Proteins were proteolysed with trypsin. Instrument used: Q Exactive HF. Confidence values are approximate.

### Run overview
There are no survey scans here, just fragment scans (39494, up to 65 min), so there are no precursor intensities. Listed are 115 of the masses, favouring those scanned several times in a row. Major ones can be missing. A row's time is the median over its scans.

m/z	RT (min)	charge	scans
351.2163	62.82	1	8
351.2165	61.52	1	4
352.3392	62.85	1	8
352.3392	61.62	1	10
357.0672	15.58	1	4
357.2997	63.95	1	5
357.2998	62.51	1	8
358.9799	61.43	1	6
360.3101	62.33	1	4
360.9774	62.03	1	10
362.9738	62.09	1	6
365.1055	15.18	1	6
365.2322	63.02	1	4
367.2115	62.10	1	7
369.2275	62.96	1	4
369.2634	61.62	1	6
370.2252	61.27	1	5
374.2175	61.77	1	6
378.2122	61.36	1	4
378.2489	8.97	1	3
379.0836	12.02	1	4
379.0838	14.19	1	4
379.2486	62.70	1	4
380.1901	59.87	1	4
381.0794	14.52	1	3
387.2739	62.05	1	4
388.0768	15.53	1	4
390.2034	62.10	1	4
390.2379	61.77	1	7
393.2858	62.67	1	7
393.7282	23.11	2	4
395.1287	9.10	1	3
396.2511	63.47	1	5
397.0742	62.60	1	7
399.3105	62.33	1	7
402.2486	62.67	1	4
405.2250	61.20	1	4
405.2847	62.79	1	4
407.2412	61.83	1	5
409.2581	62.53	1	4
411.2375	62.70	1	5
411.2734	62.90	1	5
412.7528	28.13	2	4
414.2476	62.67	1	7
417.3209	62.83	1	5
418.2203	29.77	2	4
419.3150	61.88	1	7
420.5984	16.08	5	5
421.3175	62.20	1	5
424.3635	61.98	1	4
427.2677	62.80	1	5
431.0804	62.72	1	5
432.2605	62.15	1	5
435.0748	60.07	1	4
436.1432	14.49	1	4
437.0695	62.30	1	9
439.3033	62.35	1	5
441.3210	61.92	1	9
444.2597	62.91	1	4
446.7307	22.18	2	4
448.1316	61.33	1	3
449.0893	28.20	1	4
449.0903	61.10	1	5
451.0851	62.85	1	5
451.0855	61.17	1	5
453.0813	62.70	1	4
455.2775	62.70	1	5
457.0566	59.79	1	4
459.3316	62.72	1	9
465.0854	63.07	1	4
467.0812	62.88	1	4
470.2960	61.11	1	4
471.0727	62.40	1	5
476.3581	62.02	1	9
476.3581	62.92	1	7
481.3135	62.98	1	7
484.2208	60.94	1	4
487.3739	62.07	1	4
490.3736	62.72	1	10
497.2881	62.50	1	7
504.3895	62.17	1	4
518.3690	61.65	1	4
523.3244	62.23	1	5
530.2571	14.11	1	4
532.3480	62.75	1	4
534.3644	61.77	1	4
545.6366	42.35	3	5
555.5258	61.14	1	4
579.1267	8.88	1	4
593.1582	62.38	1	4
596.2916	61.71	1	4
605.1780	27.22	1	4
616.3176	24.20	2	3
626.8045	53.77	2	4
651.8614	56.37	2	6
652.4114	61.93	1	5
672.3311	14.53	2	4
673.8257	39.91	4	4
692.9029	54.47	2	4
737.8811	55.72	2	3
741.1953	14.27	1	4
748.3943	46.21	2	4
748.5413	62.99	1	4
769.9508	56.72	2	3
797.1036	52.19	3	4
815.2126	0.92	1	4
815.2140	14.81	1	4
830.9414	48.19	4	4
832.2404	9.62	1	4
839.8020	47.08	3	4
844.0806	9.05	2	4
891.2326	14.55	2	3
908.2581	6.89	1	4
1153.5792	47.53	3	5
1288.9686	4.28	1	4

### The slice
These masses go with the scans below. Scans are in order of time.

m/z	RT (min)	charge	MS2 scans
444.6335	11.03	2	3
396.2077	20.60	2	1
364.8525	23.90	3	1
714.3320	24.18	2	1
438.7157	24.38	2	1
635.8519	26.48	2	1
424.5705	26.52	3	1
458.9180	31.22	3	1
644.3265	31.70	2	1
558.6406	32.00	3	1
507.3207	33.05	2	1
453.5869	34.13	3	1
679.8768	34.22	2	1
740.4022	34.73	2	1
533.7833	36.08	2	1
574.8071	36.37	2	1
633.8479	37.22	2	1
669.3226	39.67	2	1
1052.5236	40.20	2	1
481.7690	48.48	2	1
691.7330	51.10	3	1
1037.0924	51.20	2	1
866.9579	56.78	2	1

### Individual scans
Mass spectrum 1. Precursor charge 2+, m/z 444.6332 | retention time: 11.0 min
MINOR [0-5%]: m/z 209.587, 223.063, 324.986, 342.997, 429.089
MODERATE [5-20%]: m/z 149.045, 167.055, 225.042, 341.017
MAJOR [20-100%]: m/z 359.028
Assignment: unidentified

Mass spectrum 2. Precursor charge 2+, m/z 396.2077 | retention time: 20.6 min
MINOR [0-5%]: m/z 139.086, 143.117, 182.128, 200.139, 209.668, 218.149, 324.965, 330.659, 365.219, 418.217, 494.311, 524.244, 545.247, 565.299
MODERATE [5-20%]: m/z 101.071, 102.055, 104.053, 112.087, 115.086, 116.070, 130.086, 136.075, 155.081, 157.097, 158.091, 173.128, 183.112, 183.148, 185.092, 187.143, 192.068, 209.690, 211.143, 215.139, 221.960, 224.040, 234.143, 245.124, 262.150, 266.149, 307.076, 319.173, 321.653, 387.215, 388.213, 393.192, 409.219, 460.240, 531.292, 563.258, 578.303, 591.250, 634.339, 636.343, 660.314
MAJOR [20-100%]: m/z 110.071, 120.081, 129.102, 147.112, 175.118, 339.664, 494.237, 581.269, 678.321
Assignment: LPSTMSR
Conf.: 0.99
Assignments:
581.27 → y5
339.66 → y6^2+
175.12 → y1
678.32 → y6
494.24 → y4
157.10 → int. PS-CO
183.15 → a2
158.09 → y1-NH3
185.09 → int. PS
245.12 → y2-NH3
393.19 → y3
211.14 → b2
104.05 → immonium M
112.09 → immonium R-NH3
660.31 → y6-H2O
262.15 → y2
563.26 → y5-H2O
330.66 → y6-H2O^2+

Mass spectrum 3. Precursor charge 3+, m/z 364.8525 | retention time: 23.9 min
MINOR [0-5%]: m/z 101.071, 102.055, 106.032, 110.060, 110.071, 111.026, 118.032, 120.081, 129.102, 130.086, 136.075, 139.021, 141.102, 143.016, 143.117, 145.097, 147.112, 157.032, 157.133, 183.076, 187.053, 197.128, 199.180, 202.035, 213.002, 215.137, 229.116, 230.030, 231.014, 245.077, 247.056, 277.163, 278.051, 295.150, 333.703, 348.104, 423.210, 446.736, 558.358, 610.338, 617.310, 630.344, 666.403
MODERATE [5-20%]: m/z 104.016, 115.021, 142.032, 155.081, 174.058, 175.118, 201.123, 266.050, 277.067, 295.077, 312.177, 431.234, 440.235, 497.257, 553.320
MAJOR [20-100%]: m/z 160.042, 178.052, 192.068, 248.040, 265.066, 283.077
Assignment: unidentified

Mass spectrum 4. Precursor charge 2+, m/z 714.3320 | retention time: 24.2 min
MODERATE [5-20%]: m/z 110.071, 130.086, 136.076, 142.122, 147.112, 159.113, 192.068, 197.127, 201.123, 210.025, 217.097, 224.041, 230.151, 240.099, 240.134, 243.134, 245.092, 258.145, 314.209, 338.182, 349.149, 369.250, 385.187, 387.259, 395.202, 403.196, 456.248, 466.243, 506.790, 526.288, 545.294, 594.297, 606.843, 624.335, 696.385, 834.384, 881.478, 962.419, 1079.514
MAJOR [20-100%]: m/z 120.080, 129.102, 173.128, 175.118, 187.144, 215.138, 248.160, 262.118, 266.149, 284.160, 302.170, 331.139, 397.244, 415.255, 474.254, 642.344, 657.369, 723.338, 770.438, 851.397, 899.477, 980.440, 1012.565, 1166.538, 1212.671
Assignment: FNSVEQEQQYR
Conf.: 0.99
Assignments:
120.08 → immonium F
980.44 → y7
1166.54 → y9
851.40 → y6
262.12 → b2
175.12 → y1
331.14 → b3-H2O
723.34 → y5
594.30 → y4
1079.51 → y8
349.15 → b3
338.18 → y2
245.09 → b2-NH3
962.42 → b8
466.24 → y3
136.08 → immonium Y
Probable second peptide in the scan: ITSIIEKPAPETK, 2+, precursor 713.91. Ions: y1 147.11, b2 215.14, y2 248.16, b3 302.17, b4 415.26, y4 474.25, y5 545.29, y6 642.34, y7 770.44, y8 899.48, y9 1012.57, y11 1212.67

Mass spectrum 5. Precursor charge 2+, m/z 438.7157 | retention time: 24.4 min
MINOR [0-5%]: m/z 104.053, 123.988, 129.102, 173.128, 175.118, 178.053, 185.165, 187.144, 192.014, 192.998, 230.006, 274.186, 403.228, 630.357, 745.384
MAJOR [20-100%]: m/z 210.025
Assignment: MDNIEVR
Conf.: 0.90
Assignments:
745.38 → y6
630.36 → y5
104.05 → immonium M
175.12 → y1
274.19 → y2
403.23 → y3

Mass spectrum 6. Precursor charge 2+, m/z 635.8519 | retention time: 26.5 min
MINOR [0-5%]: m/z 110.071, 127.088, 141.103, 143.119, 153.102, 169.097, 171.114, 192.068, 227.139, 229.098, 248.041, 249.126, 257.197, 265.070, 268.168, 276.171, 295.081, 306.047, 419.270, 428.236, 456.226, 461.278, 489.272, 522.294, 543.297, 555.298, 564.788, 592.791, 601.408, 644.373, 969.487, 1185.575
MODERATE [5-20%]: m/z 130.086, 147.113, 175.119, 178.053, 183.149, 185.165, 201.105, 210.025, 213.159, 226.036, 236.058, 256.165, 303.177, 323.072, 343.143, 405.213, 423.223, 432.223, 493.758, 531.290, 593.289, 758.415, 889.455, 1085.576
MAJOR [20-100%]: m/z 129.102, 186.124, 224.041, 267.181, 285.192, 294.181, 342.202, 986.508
Assignment: GKVPMNIVEQR
Conf.: 0.99
Assignments:
986.51 → y8
186.12 → b2
285.19 → b3
267.18 → b3-H2O
342.20 → int. IVE
213.16 → int. IV
758.42 → y6
493.76 → y8^2+
303.18 → y2
185.17 → int. IV-CO
531.29 → y4
889.46 → y7
201.11 → int. PM-CO
432.22 → y3
1085.58 → y9
175.12 → y1
343.14 → int. PMN
456.23 → int. PMNI
644.37 → y5
257.20 → a3
229.10 → int. PM
169.10 → b2-NH3
555.30 → int. PMNIV
969.49 → y8-NH3
268.17 → b3-NH3
543.30 → y9^2+

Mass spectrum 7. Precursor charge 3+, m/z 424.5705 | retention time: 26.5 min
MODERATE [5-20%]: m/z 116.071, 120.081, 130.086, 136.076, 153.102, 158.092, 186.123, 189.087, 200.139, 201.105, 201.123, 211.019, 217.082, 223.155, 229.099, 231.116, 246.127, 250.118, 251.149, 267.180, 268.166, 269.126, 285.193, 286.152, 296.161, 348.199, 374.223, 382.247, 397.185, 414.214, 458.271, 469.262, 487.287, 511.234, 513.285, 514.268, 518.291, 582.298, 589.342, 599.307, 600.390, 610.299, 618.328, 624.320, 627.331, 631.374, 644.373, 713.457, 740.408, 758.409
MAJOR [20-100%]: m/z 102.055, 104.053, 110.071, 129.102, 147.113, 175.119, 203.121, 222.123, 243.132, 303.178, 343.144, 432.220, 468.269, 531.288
Assignment: GKVPMNIVEQR selected as M+1
Conf.: 0.99
Assignments:
531.29 → y4
432.22 → y3
303.18 → y2
175.12 → y1
102.06 → immonium E
104.05 → immonium M
343.14 → int. PMN
186.12 → b2
610.30 → b6-NH3
286.15 → y2-NH3
627.33 → b6
644.37 → y5
382.25 → b4
414.21 → y3-H2O
513.29 → b5
268.17 → b3-NH3
285.19 → b3
267.18 → b3-H2O
740.41 → b7
758.41 → y6
158.09 → y1-NH3
201.11 → int. PM-CO
229.10 → int. PM
514.27 → y4-NH3

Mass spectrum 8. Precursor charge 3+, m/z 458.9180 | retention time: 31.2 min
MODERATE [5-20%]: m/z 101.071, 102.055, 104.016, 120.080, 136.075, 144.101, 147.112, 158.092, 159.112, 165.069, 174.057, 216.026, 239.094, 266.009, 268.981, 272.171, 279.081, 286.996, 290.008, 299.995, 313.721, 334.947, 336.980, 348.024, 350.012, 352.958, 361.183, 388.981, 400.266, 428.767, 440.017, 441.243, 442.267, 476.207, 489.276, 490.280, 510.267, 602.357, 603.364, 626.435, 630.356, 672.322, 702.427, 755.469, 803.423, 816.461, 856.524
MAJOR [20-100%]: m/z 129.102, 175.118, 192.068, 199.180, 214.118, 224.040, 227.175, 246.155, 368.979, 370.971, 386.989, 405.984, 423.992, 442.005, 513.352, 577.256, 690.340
Assignment: M(ox)QGSVTELLKPR
Conf.: 0.40
Alternatives: something unlisted, 0.60
Assignments:
175.12 → y1
513.35 → y4
626.44 → y5
400.27 → y3
272.17 → y2
428.77 → y7^2+
856.52 → y7
755.47 → y6
102.06 → immonium E
101.07 → immonium Q
313.72 → y5^2+
158.09 → y1-NH3

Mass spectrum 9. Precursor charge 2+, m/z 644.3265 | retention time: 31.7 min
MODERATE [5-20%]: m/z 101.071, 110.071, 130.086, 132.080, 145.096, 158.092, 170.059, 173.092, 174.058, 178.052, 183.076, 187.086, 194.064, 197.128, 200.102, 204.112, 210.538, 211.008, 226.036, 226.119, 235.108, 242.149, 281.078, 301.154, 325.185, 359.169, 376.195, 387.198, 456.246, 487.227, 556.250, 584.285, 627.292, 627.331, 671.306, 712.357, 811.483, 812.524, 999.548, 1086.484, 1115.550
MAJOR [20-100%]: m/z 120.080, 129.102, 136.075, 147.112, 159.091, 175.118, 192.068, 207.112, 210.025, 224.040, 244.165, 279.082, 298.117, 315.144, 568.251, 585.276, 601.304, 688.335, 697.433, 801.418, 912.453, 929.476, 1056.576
Assignment: TAWQLSPQSNR
Conf.: 0.99
Assignments:
159.09 → immonium W
688.34 → y6
801.42 → y7
601.30 → y5
175.12 → y1
929.48 → y8
912.45 → b8
173.09 → b2
145.10 → a2
101.07 → immonium Q
359.17 → b3
376.20 → y3
1115.55 → y9
158.09 → y1-NH3
487.23 → b4
301.15 → y5^2+
671.31 → y6-NH3

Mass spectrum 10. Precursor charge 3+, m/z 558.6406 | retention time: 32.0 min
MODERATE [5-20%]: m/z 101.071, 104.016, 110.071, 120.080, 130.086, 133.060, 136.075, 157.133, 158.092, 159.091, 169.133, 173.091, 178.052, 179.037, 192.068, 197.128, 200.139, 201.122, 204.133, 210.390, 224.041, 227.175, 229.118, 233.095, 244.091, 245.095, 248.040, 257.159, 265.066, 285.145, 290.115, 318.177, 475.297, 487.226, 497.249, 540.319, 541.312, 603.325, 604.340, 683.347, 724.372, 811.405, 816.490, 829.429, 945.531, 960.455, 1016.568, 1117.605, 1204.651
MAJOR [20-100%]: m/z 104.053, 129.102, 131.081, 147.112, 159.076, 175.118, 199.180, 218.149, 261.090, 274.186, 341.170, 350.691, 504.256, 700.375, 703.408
Assignment: LIDQSTAEIVETAKR
Conf.: 0.99
Assignments:
175.12 → y1
199.18 → a2
703.41 → y6
604.34 → y5
816.49 → y7
945.53 → y8
1016.57 → y9
1204.65 → y11
158.09 → y1-NH3
475.30 → y4
227.18 → b2
724.37 → y13^2+
101.07 → immonium Q

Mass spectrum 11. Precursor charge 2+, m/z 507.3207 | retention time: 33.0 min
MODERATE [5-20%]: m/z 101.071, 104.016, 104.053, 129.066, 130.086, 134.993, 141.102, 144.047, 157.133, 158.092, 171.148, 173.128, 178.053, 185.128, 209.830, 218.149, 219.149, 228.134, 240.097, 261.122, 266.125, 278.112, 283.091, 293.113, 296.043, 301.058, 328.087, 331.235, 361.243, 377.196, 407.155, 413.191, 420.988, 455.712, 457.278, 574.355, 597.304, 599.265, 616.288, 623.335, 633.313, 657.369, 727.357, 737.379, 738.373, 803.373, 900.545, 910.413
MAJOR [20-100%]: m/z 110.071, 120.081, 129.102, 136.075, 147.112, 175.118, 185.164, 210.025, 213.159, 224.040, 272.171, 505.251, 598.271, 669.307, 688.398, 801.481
Assignment: unidentified
Part of the spectrum fits: HQFANALNYEIAK, 3+, precursor 506.93. Ions: y1 147.11, y2 218.15, b2 266.13, y3 331.24, b3 413.19, b5 598.27, b6 669.31, y6 737.38

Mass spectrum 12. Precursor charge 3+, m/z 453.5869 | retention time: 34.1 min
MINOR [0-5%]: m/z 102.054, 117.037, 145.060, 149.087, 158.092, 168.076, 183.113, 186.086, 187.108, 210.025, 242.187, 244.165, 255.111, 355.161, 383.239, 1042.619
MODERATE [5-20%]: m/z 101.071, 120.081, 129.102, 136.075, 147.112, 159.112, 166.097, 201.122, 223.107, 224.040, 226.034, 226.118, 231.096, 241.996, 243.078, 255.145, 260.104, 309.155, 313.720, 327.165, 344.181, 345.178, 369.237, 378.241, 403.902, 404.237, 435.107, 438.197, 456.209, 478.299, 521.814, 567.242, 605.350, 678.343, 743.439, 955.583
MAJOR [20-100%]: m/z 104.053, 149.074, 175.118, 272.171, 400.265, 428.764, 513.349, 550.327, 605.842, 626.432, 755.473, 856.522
Assignment: MQGSVTELLKPR
Conf.: 0.75
Alternatives: something unlisted, 0.25
Assignments:
104.05 → immonium M
856.52 → y7
513.35 → y4
626.43 → y5
272.17 → y2
400.27 → y3
755.47 → y6
428.76 → y7^2+
605.84 → y11-NH3^2+
175.12 → y1
550.33 → y10^2+
201.12 → int. VT
605.35 → y11-H2O^2+
260.10 → b2
255.15 → y2-NH3
243.08 → b2-NH3
231.10 → int. TE
159.11 → int. SV-CO
313.72 → y5^2+
478.30 → y8^2+
955.58 → y8
101.07 → immonium Q
344.18 → int. TEL
345.18 → int. GSVT
378.24 → y6^2+
521.81 → y9^2+
369.24 → y6-H2O^2+
1042.62 → y9
186.09 → int. QG
102.05 → immonium E
158.09 → y1-NH3
145.06 → int. GS
383.24 → y3-NH3
187.11 → int. SV
242.19 → int. LK
183.11 → int. VT-H2O

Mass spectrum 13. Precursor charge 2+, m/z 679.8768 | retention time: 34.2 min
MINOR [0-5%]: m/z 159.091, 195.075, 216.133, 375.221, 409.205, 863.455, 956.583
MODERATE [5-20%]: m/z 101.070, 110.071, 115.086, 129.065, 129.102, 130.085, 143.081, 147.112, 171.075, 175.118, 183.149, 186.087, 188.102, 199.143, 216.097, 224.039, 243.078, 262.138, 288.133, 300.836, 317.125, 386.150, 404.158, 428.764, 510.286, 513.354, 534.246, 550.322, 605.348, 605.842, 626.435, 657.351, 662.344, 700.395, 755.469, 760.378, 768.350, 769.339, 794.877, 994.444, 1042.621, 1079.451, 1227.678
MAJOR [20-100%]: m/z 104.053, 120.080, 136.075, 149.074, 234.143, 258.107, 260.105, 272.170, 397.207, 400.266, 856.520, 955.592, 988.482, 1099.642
Assignment: MQGSVTELLKPR
Conf.: 0.75
Alternatives: something unlisted, 0.25
Assignments:
1099.64 → y10
104.05 → immonium M
856.52 → y7
272.17 → y2
260.11 → b2
400.27 → y3
955.59 → y8
626.44 → y5
243.08 → b2-NH3
755.47 → y6
605.84 → y11-NH3^2+
175.12 → y1
1042.62 → y9
513.35 → y4
317.13 → b3
101.07 → immonium Q
605.35 → y11-H2O^2+
386.15 → b4-H2O
404.16 → b4
186.09 → int. QG
550.32 → y10^2+
428.76 → y7^2+

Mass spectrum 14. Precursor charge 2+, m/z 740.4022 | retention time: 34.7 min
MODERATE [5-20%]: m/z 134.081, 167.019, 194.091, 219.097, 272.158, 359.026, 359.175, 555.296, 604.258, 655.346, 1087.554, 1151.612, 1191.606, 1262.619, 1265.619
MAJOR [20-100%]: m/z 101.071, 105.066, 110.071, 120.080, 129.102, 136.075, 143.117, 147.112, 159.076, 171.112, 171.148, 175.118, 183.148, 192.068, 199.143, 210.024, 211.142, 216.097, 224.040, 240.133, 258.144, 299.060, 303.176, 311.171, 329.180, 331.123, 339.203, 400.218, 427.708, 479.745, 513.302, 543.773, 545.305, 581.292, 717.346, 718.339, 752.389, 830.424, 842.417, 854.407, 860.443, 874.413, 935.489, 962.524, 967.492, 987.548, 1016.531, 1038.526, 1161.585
Assignment: GISALALHGDLEQR
Conf.: 0.99
Assignments:
717.35 → y6
854.41 → y7
1038.53 → y9
175.12 → y1
110.07 → immonium H
545.31 → y4
967.49 → y8
311.17 → b4-H2O
240.13 → b3-H2O
303.18 → y2
143.12 → a2
935.49 → b10
329.18 → b4
258.14 → b3
427.71 → y7^2+
101.07 → immonium Q
513.30 → b6
171.11 → b2
1151.61 → y10
655.35 → y12^2+
272.16 → int. ISA
Probable second peptide in the scan: SNHHGALIQAGATPIYLETAR, 3+, precursor 740.72. Ions: b6 604.26, y6 752.39, b8 830.42, y8 962.52

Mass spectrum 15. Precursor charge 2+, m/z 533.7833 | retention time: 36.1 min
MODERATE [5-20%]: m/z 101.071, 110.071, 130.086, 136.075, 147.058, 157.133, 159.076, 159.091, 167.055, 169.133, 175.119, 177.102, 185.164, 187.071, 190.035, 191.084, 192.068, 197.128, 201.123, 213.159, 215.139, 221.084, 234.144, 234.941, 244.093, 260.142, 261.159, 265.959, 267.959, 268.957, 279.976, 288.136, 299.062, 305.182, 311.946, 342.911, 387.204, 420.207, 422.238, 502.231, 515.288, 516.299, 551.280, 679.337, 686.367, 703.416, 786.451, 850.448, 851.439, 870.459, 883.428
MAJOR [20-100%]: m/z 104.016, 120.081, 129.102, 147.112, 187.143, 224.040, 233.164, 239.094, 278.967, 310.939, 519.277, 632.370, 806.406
Assignment: FIC[+71.0371]IVDASK
Conf.: 0.90
Assignments:
120.08 → immonium F
233.16 → a2
806.41 → y7
129.10 → y1-H2O
147.11 → y1
519.28 → y5
420.21 → y4
260.14 → y5^2+
130.09 → y1-NH3
305.18 → y3
234.14 → y2
261.16 → b2
502.23 → int. C[+71.0371]IVD
387.20 → int. C[+71.0371]IV

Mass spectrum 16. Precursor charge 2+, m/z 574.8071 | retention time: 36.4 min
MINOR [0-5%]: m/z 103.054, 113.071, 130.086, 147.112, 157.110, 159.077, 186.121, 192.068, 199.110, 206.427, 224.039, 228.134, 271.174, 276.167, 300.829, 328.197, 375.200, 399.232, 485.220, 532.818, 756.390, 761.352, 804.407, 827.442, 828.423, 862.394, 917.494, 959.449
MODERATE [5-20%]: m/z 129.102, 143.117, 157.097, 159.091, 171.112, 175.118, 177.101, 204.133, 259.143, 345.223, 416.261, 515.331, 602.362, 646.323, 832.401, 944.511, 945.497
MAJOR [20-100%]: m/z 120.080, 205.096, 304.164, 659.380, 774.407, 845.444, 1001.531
Assignment: FGVADGSVAGLR
Conf.: 0.99
Assignments:
845.44 → y9
659.38 → y7
774.41 → y8
205.10 → b2
120.08 → immonium F
304.16 → b3
1001.53 → y11
175.12 → y1
416.26 → y4
129.10 → int. GV-CO
602.36 → y6
944.51 → y10
177.10 → a2
515.33 → y5
171.11 → int. VA
345.22 → y3
143.12 → int. VA-CO
157.10 → int. GV
399.23 → y4-NH3
756.39 → y8-H2O
228.13 → int. GVA
328.20 → y3-NH3
828.42 → y9-NH3
276.17 → a3
271.17 → y2-NH3
375.20 → b4
157.11 → y1-H2O

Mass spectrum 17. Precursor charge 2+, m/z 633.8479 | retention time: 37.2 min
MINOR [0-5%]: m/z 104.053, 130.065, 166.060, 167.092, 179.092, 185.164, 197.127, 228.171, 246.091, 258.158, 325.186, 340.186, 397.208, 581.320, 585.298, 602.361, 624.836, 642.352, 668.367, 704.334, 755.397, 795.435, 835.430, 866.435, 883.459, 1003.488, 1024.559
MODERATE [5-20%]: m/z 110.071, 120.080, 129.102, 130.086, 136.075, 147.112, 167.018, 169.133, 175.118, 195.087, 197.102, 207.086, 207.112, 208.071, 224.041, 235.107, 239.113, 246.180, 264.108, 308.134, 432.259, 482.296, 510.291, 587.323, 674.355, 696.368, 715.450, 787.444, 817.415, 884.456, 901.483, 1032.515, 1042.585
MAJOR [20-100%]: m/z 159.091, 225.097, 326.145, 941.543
Assignment: SHTPELGIWVK
Conf.: 0.99
Assignments:
225.10 → b2
326.15 → b3
941.54 → y8
159.09 → immonium W
147.11 → y1
129.10 → y1-H2O
432.26 → y3
110.07 → immonium H
1042.59 → y9
197.10 → a2
246.18 → y2
510.29 → int. PELGI
130.09 → y1-NH3
239.11 → int. HT
696.37 → int. PELGIW
715.45 → y6
817.42 → b8-H2O
308.13 → b3-H2O
207.09 → b2-H2O
397.21 → int. PELG
340.19 → int. PEL
835.43 → b8
624.84 → precursor-H2O^2+
602.36 → y5
581.32 → y10-H2O^2+
704.33 → b7-H2O
1003.49 → b9-H2O
228.17 → y2-H2O
Probable second peptide in the scan: SFMNISGNQIR, 2+, precursor 633.82. Ions: y1 175.12, b2 235.11, y5 587.32, y6 674.36, y7 787.44, y8 901.48, y9 1032.52

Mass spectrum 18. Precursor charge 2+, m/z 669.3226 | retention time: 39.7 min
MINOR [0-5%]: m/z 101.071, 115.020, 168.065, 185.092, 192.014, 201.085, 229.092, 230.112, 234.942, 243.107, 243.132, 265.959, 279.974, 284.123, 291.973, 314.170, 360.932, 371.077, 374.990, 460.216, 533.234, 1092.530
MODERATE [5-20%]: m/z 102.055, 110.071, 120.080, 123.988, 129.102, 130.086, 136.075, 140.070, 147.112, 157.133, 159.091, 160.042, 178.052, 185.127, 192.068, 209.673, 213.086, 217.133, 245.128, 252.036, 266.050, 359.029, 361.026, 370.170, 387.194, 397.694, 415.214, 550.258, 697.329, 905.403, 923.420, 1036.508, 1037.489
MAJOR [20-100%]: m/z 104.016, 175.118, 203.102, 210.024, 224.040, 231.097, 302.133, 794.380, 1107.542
Assignment: TEALEPFYPDR
Conf.: 0.99
Assignments:
794.38 → y6
231.10 → b2
302.13 → b3
203.10 → a2
175.12 → y1
1107.54 → y9
923.42 → y7
1036.51 → y8
157.13 → int. AL-CO
136.08 → immonium Y
387.19 → y3
120.08 → immonium F
370.17 → y3-NH3
185.13 → int. AL
217.13 → int. PF-CO
245.13 → int. PF
415.21 → b4
550.26 → y4
397.69 → y6^2+
905.40 → y7-H2O
697.33 → y5
213.09 → b2-H2O
102.06 → immonium E
314.17 → int. EAL
201.09 → int. EA
533.23 → y4-NH3
284.12 → b3-H2O
243.13 → int. LE

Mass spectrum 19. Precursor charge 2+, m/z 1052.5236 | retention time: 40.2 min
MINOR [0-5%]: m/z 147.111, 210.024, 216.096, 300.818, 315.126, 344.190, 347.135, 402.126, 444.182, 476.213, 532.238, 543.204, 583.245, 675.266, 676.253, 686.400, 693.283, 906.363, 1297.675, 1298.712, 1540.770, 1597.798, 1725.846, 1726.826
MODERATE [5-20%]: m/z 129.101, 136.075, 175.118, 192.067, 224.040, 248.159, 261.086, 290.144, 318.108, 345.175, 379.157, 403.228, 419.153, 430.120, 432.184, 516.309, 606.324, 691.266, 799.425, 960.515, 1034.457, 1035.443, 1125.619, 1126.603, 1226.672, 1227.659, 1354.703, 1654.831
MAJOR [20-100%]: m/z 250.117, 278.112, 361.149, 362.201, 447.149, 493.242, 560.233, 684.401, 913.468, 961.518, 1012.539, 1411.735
Assignment: NYTAGGEGGATLVNDPALIDR
Conf.: 0.99
Assignments:
684.40 → y6
278.11 → b2
361.15 → b3-H2O
1012.54 → y9
250.12 → a2
1411.74 → y14
913.47 → y8
175.12 → y1
1226.67 → y11
1125.62 → y10
290.14 → y2
403.23 → y3
379.16 → b3
1654.83 → y17
799.43 → y7
136.08 → immonium Y
1354.70 → y13
516.31 → y4
432.18 → b4-H2O
261.09 → b2-NH3
1597.80 → y16
676.25 → b7-NH3
1725.85 → y18
1540.77 → y15
315.13 → int. AGGE
675.27 → b7-H2O
693.28 → b7

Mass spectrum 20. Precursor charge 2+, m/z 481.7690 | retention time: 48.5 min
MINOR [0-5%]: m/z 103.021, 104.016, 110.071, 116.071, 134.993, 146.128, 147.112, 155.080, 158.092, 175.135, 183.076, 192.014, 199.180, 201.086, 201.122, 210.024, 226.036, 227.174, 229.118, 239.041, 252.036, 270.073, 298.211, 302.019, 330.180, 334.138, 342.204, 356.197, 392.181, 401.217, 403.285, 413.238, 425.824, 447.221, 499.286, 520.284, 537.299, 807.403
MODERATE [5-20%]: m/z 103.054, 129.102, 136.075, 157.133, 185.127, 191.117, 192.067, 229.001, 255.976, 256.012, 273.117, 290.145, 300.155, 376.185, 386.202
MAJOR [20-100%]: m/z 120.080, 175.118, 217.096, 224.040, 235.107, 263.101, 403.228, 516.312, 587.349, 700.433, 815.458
Assignment: FDLALLDR
Conf.: 0.99
Assignments:
120.08 → immonium F
587.35 → y5
700.43 → y6
516.31 → y4
175.12 → y1
263.10 → b2
235.11 → a2
815.46 → y7
403.23 → y3
376.19 → b3
185.13 → int. LA
273.12 → y2-NH3
386.20 → y3-NH3
157.13 → int. LA-CO
290.15 → y2
300.16 → int. DLA
229.12 → int. DL
298.21 → int. LAL
158.09 → y1-NH3
201.12 → int. DL-CO
199.18 → int. LL-CO
499.29 → y4-NH3
227.17 → int. LL
447.22 → b4
413.24 → int. DLAL
342.20 → y6-NH3^2+

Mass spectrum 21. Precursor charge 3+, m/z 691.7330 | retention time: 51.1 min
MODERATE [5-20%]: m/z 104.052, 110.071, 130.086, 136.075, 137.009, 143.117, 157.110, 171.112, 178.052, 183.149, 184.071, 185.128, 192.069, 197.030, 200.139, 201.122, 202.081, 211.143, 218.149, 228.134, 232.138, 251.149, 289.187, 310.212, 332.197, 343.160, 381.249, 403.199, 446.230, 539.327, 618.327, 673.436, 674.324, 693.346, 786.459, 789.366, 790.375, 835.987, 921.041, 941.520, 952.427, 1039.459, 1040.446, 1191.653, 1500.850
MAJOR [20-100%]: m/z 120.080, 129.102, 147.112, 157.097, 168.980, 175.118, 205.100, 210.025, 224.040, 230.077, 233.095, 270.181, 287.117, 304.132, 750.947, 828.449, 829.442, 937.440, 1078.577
Assignment: TMAVVAPLVLHLPAEEIAAK
Conf.: 0.99
Assignments:
233.10 → b2
205.10 → a2
828.45 → y8
304.13 → b3
750.95 → y14^2+
1078.58 → y10
270.18 → int. AVV
129.10 → y1-H2O
147.11 → y1
310.21 → int. PLV
110.07 → immonium H
941.52 → y9
201.12 → y2-NH3
200.14 → y2-H2O
786.46 → y15^2+
673.44 → int. PLVLHL
835.99 → y16^2+
921.04 → y18^2+
403.20 → b4
1500.85 → y14
1191.65 → y11
289.19 → y3
130.09 → y1-NH3
218.15 → y2
381.25 → int. VAPL
104.05 → immonium M

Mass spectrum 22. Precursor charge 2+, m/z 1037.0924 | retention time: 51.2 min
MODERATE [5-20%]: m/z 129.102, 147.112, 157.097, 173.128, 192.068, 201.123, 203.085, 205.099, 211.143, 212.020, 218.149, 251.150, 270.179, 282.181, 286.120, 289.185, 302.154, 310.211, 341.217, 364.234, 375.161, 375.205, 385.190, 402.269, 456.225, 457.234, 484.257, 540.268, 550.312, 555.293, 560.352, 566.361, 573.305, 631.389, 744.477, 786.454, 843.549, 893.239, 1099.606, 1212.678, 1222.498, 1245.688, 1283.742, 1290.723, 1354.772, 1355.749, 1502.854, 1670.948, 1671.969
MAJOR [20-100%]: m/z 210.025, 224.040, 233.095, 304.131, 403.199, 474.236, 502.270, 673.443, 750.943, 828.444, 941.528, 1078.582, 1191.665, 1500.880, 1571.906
The same neutral mass as scan 21, at another charge and at about the same time. The peaks in common include scan 21's y3, y8, y9, y10, y11, y14, y14^2+ and y15^2+.
Assignment: TMAVVAPLVLHLPAEEIAAK
Conf.: 0.99
Assignments:
304.13 → b3
828.44 → y8
403.20 → b4
1500.88 → y14
233.10 → b2
1571.91 → y15
1078.58 → y10
750.94 → y14^2+
941.53 → y9
1191.67 → y11
502.27 → b5
375.21 → a4
205.10 → a2
560.35 → int. PLVLH
555.29 → b6-H2O
147.11 → y1
786.45 → y15^2+
385.19 → b4-H2O
484.26 → b5-H2O
1290.72 → y12
341.22 → int. AVVA
310.21 → int. PLV
218.15 → y2
289.19 → y3
129.10 → y1-H2O
270.18 → int. AVV
203.09 → int. MA
302.15 → int. MAV
573.31 → b6
286.12 → b3-H2O
201.12 → y2-NH3
211.14 → int. PL
402.27 → y4
364.23 → int. LHL
540.27 → int. PAEEI
251.15 → int. LH
282.18 → int. APL

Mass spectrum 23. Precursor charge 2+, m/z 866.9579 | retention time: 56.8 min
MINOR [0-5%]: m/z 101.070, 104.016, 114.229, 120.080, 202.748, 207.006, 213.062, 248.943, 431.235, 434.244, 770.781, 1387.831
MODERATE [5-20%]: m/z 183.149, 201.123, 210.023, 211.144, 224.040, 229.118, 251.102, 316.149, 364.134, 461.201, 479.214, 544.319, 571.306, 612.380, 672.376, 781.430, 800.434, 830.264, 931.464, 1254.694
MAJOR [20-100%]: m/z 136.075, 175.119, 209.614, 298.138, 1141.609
Assignment: DLSYLPLMQQLQQR
Conf.: 0.99
Assignments:
1141.61 → y9
298.14 → b3-H2O
175.12 → y1
136.08 → immonium Y
461.20 → b4-H2O
229.12 → b2
316.15 → b3
931.46 → y7
201.12 → a2
800.43 → y6
571.31 → y9^2+
1254.69 → y10
251.10 → int. SY
672.38 → y5
479.21 → b4
183.15 → int. LP-CO
211.14 → int. LP
544.32 → y4
101.07 → immonium Q
431.24 → y3

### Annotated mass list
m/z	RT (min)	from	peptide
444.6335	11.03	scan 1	not assigned
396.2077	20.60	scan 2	LPSTMSR
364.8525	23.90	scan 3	not assigned
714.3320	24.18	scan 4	FNSVEQEQQYR
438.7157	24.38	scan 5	MDNIEVR
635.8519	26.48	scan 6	GKVPMNIVEQR
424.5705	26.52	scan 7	GKVPMNIVEQR selected as M+1
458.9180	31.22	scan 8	M(ox)QGSVTELLKPR (only a guess)
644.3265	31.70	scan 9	TAWQLSPQSNR
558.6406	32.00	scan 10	LIDQSTAEIVETAKR
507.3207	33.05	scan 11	not assigned
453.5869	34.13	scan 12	MQGSVTELLKPR (uncertain)
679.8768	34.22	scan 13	MQGSVTELLKPR (uncertain)
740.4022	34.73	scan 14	GISALALHGDLEQR
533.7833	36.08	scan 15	FIC[+71.0371]IVDASK
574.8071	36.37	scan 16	FGVADGSVAGLR
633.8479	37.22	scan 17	SHTPELGIWVK
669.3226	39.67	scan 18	TEALEPFYPDR
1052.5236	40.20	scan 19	NYTAGGEGGATLVNDPALIDR
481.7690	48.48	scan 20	FDLALLDR
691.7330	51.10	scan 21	TMAVVAPLVLHLPAEEIAAK
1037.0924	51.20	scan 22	TMAVVAPLVLHLPAEEIAAK
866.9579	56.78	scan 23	DLSYLPLMQQLQQR